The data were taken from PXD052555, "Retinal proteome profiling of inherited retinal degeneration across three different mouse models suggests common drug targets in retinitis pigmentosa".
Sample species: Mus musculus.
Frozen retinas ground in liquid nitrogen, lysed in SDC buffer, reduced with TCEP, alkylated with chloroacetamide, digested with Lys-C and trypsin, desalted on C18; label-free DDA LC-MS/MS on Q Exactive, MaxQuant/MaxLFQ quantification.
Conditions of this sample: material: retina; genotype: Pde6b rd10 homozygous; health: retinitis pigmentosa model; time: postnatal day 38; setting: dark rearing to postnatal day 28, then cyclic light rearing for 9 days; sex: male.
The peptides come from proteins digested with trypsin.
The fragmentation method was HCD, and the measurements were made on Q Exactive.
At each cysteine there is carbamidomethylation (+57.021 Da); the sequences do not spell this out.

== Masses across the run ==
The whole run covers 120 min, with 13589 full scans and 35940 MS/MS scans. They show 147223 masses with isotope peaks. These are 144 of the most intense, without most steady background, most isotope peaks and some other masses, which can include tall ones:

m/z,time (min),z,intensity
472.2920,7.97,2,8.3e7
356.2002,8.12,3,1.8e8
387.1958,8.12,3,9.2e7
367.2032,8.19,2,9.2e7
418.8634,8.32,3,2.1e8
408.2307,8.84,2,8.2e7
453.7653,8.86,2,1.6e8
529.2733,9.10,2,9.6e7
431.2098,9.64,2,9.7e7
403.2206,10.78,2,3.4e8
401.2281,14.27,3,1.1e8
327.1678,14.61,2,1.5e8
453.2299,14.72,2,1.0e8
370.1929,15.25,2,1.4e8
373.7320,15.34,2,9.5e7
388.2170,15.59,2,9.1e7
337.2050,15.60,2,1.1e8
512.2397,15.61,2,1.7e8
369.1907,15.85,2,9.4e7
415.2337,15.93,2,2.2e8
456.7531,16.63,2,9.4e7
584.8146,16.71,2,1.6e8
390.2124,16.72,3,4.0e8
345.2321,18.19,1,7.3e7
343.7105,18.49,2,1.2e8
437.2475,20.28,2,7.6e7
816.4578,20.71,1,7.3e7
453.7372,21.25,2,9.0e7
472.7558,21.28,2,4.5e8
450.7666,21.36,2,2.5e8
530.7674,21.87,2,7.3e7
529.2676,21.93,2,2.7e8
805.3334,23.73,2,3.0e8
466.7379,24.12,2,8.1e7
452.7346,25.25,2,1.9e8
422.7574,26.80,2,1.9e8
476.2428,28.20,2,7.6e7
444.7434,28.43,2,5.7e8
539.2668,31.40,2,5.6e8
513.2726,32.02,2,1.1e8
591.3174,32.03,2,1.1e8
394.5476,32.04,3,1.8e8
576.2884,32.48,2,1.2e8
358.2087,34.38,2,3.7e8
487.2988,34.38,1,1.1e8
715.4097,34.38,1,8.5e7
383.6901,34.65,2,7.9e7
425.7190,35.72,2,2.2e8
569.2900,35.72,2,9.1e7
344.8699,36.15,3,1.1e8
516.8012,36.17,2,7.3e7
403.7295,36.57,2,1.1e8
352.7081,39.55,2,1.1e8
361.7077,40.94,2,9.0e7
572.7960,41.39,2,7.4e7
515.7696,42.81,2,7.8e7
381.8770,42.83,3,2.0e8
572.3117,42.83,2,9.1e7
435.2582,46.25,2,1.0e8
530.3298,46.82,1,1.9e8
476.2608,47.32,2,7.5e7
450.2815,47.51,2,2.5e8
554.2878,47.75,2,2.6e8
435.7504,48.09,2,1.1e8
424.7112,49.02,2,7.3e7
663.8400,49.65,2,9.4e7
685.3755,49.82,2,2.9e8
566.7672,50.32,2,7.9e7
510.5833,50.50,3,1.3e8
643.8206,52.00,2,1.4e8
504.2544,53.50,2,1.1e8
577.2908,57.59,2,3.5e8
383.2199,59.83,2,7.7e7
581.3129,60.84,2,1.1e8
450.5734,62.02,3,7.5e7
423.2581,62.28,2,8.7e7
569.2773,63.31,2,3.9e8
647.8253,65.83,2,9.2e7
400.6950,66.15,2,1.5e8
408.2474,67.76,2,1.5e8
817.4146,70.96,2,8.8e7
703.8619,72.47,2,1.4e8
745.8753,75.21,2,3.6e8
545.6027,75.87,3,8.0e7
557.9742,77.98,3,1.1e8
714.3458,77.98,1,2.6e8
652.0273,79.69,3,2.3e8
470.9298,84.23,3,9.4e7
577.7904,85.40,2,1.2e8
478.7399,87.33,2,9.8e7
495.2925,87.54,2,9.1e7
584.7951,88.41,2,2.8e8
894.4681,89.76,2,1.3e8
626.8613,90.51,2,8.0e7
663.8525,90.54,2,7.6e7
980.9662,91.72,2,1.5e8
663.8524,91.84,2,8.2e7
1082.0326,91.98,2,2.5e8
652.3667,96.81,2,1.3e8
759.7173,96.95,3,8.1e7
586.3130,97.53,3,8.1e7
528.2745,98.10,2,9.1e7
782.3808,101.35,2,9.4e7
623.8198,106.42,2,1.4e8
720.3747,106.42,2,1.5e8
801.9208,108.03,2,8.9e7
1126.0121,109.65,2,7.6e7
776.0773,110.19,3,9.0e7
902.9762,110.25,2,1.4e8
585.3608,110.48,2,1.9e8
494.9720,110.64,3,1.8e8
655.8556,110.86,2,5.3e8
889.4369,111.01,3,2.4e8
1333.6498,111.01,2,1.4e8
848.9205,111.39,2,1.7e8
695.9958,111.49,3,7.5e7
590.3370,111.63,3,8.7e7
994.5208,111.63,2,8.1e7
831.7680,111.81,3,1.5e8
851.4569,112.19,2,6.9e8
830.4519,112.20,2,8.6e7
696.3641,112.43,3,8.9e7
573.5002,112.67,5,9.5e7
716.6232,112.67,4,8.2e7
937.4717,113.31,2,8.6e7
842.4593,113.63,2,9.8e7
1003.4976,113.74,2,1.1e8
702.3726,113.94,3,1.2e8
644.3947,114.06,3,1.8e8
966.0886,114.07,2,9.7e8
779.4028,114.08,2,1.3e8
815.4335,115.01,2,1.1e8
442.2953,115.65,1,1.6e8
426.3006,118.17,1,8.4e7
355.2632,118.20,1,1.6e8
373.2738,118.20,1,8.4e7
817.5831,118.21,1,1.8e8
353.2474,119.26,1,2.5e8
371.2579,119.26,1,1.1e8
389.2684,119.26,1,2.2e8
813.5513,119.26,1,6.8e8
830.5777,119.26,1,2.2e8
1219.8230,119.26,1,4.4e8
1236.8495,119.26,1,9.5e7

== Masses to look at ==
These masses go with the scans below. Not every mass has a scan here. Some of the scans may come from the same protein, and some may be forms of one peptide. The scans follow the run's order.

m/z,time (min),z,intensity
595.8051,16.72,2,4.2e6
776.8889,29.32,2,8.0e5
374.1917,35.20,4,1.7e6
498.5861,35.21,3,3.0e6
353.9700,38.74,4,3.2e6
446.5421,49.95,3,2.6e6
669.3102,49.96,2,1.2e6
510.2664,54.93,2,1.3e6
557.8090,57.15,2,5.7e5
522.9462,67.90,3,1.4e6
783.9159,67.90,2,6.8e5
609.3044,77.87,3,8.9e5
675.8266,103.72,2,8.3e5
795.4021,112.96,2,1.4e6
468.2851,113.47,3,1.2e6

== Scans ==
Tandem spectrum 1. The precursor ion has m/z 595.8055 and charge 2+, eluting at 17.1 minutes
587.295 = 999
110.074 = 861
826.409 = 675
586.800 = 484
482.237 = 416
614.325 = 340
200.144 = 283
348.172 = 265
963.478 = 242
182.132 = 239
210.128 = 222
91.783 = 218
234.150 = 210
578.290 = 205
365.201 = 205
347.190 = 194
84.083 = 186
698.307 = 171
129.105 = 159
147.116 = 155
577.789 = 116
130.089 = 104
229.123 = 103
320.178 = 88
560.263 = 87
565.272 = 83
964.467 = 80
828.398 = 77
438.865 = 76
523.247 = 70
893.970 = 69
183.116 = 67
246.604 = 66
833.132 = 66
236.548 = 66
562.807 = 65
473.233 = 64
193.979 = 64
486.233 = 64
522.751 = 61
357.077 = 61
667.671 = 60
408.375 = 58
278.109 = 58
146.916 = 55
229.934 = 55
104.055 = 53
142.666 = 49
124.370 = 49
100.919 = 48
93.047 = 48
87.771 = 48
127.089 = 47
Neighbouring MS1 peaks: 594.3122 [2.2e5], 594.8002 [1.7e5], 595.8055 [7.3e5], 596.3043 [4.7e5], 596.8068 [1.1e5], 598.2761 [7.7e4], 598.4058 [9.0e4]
Likeliest peptide: unassigned

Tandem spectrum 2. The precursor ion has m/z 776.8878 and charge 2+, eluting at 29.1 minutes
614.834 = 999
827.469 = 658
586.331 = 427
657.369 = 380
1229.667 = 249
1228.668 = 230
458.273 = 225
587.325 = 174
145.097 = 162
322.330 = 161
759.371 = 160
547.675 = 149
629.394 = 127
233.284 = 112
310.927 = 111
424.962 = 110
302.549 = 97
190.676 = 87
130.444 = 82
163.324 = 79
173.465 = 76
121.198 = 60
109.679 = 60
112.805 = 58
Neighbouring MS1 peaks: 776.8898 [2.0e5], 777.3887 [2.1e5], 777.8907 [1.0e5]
Likeliest peptide: unknown

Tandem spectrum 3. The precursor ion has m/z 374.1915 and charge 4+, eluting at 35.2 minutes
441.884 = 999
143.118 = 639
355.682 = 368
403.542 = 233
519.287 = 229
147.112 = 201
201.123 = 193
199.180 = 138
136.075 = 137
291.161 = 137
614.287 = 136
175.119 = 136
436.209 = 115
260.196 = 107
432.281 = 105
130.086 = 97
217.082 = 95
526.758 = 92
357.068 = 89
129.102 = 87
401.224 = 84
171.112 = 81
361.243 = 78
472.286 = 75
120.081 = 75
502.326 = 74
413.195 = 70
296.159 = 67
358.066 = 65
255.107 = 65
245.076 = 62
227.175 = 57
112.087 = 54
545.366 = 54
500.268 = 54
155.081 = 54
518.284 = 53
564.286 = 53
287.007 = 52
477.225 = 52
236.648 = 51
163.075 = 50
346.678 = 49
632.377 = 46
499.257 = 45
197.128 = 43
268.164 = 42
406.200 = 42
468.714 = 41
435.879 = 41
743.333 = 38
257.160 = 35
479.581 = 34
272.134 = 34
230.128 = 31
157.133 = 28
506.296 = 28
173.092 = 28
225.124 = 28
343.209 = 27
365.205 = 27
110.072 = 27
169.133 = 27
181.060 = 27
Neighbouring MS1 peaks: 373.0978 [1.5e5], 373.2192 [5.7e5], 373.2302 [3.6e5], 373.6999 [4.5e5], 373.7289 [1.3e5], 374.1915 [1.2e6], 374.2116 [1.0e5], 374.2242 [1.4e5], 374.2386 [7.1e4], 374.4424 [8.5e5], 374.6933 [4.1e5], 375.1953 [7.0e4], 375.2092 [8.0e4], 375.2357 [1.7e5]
Likeliest peptide: GLDRVQDEYSRR (very strong, 99%)
From: Synaptic vesicle glycoprotein 2A (Sv2a, Q9JIS5)
Peak assignments:
  112.087 Imm-R-NH3
  136.075 Imm-Y
  143.118 a2
  171.112 b2
  175.119 y1
  217.082 int(DE-CO)
  245.076 int(DE)
  272.134 int(DR)
  291.161 y4++
  346.678 y5-H2O++
  355.682 y5++
  401.224 y3-NH3
  403.542 y9+++
  413.195 y6++
  441.884 y10+++
  468.714 y7-NH3++
  477.225 y7++
  479.581 y11+++
  526.758 y8++
  564.286 y4-NH3

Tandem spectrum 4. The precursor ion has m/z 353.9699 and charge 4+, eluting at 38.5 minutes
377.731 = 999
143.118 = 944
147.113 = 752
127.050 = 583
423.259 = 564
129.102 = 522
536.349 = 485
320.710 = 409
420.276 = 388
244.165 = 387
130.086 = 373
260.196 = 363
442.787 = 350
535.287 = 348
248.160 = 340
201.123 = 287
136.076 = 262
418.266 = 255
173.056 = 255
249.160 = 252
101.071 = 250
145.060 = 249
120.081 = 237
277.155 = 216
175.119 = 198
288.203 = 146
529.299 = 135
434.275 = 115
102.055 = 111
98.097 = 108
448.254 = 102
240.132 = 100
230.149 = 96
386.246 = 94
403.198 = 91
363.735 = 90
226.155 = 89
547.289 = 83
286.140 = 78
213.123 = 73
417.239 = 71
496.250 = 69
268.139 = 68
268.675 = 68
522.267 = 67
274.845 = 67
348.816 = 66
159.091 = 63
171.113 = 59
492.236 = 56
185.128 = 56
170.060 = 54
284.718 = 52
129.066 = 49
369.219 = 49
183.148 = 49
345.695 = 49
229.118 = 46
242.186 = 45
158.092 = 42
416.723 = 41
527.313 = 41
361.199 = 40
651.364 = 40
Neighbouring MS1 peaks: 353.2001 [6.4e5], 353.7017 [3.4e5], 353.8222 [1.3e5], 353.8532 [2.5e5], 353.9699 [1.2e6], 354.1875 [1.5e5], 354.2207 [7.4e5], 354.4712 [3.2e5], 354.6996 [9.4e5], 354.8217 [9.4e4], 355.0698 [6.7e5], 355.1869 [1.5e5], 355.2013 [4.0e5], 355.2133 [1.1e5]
Likeliest peptide: none found

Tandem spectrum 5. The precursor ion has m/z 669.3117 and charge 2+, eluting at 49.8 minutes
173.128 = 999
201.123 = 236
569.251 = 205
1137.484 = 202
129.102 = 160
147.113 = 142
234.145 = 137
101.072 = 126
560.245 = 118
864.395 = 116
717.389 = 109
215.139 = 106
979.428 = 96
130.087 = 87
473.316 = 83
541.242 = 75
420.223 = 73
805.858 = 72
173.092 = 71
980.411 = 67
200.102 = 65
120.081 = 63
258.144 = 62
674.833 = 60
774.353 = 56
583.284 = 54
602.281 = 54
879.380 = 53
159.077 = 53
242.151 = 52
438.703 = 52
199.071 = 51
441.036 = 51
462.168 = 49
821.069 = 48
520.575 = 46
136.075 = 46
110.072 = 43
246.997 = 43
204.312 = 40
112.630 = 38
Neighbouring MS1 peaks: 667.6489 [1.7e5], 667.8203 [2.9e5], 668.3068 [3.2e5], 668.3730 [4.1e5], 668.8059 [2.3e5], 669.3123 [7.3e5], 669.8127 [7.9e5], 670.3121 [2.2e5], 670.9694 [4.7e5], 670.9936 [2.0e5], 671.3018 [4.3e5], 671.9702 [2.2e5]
Likeliest peptide: LSASDAGVSGCWK (strong, 90%)
From: Htf9-c protein (Htf9-c, P70220)
Peak assignments:
  129.102 y1-H2O
  130.087 y1-NH3
  147.113 y1
  159.077 int(SA)
  173.128 a2
  201.123 b2
  560.245 y11-H2O++
  569.251 y11++
  602.281 b7
  864.395 y8
  979.428 y9
  1137.484 y11

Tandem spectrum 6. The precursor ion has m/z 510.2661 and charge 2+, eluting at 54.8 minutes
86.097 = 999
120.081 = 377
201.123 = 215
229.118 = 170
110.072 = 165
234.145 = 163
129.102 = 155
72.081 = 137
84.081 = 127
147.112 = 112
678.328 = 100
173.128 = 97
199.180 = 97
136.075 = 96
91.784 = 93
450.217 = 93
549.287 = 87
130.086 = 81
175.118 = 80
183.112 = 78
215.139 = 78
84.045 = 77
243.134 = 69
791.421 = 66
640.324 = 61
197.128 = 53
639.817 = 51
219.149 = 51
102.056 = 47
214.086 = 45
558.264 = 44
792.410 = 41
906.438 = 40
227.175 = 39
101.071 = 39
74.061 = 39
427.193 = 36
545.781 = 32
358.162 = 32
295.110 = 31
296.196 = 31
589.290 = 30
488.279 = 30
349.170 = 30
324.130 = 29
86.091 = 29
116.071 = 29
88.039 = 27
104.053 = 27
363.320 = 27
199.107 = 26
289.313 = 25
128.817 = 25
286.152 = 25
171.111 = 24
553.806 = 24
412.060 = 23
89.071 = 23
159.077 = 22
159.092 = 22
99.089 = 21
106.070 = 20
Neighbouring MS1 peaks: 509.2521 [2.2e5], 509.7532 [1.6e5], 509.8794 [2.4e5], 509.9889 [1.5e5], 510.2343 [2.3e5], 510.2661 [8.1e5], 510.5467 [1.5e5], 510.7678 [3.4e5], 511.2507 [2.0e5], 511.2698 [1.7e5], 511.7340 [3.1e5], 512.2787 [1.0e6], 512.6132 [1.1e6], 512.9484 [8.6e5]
Likeliest peptide: LDLEVTDSK (very strong, 99%)
From: General vesicular transport factor p115 (Uso1, Q9Z1Z0)
Peak assignments:
  72.081 Imm-V
  74.061 Imm-T
  84.045 Imm-E-H2O
  84.081 Imm-K-NH3
  86.097 Imm-L/I
  88.039 Imm-D
  102.056 Imm-E
  129.102 y1-H2O
  130.086 y1-NH3
  147.112 y1
  201.123 a2
  215.139 int(LE-CO)
  229.118 b2
  234.145 y2
  243.134 int(LE)
  349.170 y3
  358.162 int(DLE)
  450.217 y4
  549.287 y5
  678.328 y6
  906.438 y8

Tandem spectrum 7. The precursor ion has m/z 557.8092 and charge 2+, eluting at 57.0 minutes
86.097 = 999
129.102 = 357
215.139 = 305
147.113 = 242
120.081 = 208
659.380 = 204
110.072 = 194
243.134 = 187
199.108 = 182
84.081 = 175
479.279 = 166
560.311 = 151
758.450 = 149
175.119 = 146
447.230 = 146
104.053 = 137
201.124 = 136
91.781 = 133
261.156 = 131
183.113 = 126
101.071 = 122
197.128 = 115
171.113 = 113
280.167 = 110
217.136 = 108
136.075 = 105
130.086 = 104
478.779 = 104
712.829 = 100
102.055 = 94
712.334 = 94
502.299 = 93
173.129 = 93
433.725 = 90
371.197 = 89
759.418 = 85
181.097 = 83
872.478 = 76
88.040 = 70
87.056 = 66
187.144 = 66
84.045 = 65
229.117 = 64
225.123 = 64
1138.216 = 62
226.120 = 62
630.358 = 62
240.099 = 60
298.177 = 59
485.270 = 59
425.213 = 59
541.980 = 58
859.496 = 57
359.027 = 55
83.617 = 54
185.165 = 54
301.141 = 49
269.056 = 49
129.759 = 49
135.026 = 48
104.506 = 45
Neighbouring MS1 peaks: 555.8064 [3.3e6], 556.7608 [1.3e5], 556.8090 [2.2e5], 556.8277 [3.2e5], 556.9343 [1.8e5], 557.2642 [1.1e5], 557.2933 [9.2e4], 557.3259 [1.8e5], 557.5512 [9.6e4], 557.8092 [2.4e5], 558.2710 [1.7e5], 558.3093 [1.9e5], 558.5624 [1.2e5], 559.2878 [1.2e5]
Likeliest peptide: ELIEQLQNK (very strong, 98%)
From: Stress-induced-phosphoprotein 1 (Stip1, Q60864) (or a close relative)
Peak assignments:
  84.045 Imm-E-H2O
  84.081 Imm-K-NH3
  86.097 Imm-L/I
  87.056 Imm-N
  101.071 Imm-Q
  102.055 a1
  129.102 y1-H2O
  130.086 y1-NH3
  147.113 y1
  215.139 a2
  225.123 b2-H2O
  243.134 b2
  261.156 y2
  371.197 y6-H2O++
  502.299 y4
  630.358 y5
  872.478 y7
Another precursor seems to contribute: GVPTVVISQGR (2+), giving y1 175.119, y4 447.230, y5 560.311, y6 659.380, y7 758.450, y8 859.496

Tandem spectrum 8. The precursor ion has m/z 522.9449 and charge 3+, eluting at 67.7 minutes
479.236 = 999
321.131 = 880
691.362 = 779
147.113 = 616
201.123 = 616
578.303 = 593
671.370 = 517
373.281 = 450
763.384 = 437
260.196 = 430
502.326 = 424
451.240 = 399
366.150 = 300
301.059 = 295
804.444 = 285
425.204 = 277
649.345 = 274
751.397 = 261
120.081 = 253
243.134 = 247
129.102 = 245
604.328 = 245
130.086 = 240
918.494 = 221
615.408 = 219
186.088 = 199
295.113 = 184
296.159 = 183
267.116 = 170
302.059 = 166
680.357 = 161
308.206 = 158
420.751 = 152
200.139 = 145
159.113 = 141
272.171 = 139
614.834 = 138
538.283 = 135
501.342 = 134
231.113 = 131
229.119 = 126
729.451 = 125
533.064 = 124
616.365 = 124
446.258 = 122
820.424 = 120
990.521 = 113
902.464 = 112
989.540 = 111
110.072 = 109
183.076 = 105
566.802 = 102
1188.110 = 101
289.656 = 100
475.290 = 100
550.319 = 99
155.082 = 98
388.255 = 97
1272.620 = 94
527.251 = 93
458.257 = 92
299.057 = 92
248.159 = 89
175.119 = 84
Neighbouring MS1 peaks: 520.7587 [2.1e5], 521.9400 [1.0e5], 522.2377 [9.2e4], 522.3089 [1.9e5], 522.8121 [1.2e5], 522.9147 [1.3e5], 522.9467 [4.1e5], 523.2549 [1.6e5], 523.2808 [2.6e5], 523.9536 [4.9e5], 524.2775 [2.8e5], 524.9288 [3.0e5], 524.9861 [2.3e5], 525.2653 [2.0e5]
Likeliest peptide: HGGGGIVANLSEQSLK (very strong, 99%)
From: Protein phosphatase 1 regulatory subunit 7 (Ppp1r7, Q3UM45)
Peak assignments:
  110.072 Imm-H
  129.102 y1-H2O
  130.086 y1-NH3
  147.113 y1
  186.088 int(AN)
  201.123 int(LS)
  231.113 b6-H2O++
  260.196 y2
  289.656 b7++
  366.150 b5
  451.240 y8-NH3++
  458.257 y4-NH3
  475.290 y4
  479.236 b6
  578.303 b7
  604.328 y5
  649.345 b8
  691.362 y6
  763.384 b9
  804.444 y7
  918.494 y8
  989.540 y9

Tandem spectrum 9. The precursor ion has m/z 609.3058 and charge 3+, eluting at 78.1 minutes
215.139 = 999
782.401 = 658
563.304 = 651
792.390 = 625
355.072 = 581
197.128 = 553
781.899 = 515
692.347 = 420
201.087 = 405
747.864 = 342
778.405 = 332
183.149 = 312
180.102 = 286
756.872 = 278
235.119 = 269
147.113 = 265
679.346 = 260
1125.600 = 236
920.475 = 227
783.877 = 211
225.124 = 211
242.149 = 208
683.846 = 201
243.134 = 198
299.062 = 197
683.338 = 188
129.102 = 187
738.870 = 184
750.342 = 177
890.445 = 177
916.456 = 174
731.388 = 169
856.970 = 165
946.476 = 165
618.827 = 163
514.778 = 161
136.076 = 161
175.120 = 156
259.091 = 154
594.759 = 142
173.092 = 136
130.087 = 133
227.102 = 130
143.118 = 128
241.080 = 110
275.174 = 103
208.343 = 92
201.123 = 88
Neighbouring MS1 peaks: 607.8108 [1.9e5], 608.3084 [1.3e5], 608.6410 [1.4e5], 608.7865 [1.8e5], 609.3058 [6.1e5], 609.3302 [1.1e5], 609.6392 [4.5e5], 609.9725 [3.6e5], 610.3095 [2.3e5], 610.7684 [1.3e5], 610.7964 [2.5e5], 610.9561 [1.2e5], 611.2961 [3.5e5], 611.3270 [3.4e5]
Likeliest peptide: ELAEEEPHLVEQFQK (very strong, 99%)
From: Peroxisomal biogenesis factor 19 (Pex19, Q8VCI5)
Peak assignments:
  129.102 y1-H2O
  130.087 y1-NH3
  147.113 y1
  173.092 int(AE-CO)
  201.087 int(AE)
  215.139 a2
  225.124 b2-H2O
  227.102 int(EP)
  235.119 int(PH)
  241.080 int(EE-H2O)
  243.134 b2
  259.091 int(EE)
  275.174 y2
  514.778 y8++
  563.304 y9++
  618.827 y10-H2O++
  679.346 y5
  683.338 y11-H2O++
  683.846 y11-NH3++
  692.347 y11++
  747.864 y12-H2O++
  756.872 y12++
  778.405 y6
  783.877 y13-NH3++
  792.390 y13++
  1125.600 y9

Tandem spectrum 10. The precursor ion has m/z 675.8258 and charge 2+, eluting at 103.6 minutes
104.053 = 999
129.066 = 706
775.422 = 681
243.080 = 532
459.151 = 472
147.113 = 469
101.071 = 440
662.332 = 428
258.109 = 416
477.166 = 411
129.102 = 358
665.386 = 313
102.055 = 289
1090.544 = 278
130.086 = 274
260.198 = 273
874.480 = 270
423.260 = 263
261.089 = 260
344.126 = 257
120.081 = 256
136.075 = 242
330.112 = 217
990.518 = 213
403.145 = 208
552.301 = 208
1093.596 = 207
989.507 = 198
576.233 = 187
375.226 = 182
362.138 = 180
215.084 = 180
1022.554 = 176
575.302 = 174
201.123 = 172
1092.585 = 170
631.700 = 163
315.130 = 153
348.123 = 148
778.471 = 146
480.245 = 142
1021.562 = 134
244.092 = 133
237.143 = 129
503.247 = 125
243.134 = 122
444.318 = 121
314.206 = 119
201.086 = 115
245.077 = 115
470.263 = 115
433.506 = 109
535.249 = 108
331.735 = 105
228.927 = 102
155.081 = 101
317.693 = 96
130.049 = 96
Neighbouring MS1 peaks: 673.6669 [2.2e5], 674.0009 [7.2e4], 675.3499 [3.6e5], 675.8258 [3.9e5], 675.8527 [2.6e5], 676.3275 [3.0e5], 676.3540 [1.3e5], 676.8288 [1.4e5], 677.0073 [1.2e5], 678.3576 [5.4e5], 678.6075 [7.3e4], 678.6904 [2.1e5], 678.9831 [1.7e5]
Likeliest peptide: [+42.0106]-SMTDVLSAEDIK (very strong, 99%)
From: Parvalbumin alpha (Pvalb, P32848)
Peak assignments:
  102.055 a1
  104.053 Imm-M
  129.102 y1-H2O
  130.049 b1
  130.086 y1-NH3
  147.113 y1
  201.086 int(AE)
  201.123 int(LS)
  243.080 b2-H2O
  245.077 int(ED)
  260.198 y2
  261.089 b2
  330.112 int(MTD-H2O)
  344.126 b3-H2O
  348.123 int(MTD)
  362.138 b3
  375.226 y3
  403.145 int(SAED)
  459.151 b4-H2O
  477.166 b4
  575.302 y5
  576.233 b5
  662.332 y6
  775.422 y7
  874.480 y8
  989.507 y9
  990.518 y9 isotope
  1090.544 y10
Another precursor seems to contribute: GAEADQIIEYLK (2+), giving b2 129.066, b3 258.109, y3 423.260, y4 552.301, y5 665.386, y6 778.471, y9 1092.585

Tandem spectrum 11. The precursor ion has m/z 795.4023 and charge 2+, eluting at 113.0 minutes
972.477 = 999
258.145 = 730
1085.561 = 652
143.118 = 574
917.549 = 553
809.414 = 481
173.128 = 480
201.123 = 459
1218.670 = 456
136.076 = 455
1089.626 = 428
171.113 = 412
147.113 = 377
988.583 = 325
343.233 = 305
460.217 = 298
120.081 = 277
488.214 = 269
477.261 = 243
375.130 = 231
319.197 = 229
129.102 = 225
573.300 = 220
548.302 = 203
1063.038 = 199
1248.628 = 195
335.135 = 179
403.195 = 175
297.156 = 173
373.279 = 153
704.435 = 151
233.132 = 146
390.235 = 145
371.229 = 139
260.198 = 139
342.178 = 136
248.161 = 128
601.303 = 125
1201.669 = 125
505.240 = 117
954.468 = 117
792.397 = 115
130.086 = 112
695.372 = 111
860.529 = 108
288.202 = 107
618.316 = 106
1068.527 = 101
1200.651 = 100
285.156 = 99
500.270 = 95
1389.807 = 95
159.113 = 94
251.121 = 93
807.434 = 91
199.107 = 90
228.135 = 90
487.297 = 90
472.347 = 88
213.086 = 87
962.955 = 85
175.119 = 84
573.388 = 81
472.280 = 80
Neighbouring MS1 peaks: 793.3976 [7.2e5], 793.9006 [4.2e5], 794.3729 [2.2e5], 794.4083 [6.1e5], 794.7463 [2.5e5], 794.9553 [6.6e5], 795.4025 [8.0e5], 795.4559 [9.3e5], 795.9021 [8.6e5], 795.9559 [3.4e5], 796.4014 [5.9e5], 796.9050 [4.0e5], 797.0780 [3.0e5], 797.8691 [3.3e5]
Likeliest peptide: GLGNYLYNFASAATK (very strong, 99%)
From: Synapse-associated protein 1 (Syap1, Q9D5V6)
Peak assignments:
  120.081 Imm-F
  129.102 y1-H2O
  130.086 y1-NH3
  136.076 Imm-Y
  143.118 a2
  147.113 y1
  171.113 b2
  228.135 b3
  248.161 y2
  285.156 int(LGN)
  319.197 y3
  335.135 int(GNY)
  342.178 b4
  390.235 y4
  488.214 b5-NH3
  505.240 b5
  548.302 y6
  601.303 b6-NH3
  695.372 y7
  809.414 y8
  954.468 y9-H2O
  972.477 y9
  1068.527 y10-NH3
  1085.561 y10
  1248.628 y11

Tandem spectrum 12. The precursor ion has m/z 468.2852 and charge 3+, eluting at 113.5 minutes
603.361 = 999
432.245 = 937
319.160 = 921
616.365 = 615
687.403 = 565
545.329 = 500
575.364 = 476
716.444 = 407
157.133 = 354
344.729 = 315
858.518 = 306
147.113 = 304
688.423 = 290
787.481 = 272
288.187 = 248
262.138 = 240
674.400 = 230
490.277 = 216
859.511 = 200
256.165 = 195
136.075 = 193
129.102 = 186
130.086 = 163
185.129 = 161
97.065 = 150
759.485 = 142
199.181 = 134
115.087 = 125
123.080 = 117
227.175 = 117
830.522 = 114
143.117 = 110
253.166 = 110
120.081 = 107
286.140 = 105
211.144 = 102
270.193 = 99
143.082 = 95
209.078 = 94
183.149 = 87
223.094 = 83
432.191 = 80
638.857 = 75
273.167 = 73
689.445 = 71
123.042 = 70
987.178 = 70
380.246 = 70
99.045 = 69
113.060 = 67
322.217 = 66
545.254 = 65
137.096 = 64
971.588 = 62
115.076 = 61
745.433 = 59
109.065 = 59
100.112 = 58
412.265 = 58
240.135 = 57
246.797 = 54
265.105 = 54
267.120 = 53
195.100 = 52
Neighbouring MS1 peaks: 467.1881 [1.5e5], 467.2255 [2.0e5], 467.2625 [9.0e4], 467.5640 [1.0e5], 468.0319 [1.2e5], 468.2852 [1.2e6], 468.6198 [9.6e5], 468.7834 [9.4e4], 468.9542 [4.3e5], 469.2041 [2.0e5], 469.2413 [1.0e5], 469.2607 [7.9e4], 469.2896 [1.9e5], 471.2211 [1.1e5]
Likeliest peptide: LRYGLLAAILGDK (very strong, 99%)
From: NADH dehydrogenase [ubiquinone] 1 alpha subcomplex subunit 10, mitochondrial (Ndufa10, Q99LC3)
Peak assignments:
  115.087 int(AA-CO)
  129.102 y1-H2O
  130.086 y1-NH3
  136.075 Imm-Y
  143.082 int(AA)
  147.113 y1
  157.133 int(LA-CO)
  185.129 int(LA)
  199.181 int(LL-CO)
  227.175 int(LL)
  253.166 b2-NH3
  256.165 int(LAA)
  262.138 y2
  270.193 b2
  273.167 y5++
  286.140 int(LGD)
  319.160 y3
  432.245 y4
  490.277 b4
  545.329 y5
  575.364 a5
  603.361 b5
  616.365 y6
  687.403 y7
  716.444 b6
  759.485 a7
  787.481 b7
  830.522 a8
  858.518 b8

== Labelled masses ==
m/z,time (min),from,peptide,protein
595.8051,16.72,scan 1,no label,-
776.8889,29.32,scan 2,no label,-
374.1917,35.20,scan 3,GLDRVQDEYSRR,Sv2a
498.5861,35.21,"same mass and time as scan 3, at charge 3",GLDRVQDEYSRR,Sv2a
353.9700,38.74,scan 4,no label,-
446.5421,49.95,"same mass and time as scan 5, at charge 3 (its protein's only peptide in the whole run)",LSASDAGVSGCWK,Htf9-c (rests on one peptide)
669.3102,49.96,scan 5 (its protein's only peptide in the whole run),LSASDAGVSGCWK,Htf9-c (rests on one peptide)
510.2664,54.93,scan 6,LDLEVTDSK,Uso1
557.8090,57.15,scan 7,ELIEQLQNK,Stip1 (or a close relative)
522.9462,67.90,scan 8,HGGGGIVANLSEQSLK,Ppp1r7
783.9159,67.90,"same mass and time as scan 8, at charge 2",HGGGGIVANLSEQSLK,Ppp1r7
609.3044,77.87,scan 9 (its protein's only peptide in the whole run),ELAEEEPHLVEQFQK,Pex19 (rests on one peptide)
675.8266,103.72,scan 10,[+42.0106]-SMTDVLSAEDIK,Pvalb
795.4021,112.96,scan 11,GLGNYLYNFASAATK,Syap1
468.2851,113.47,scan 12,LRYGLLAAILGDK,Ndufa10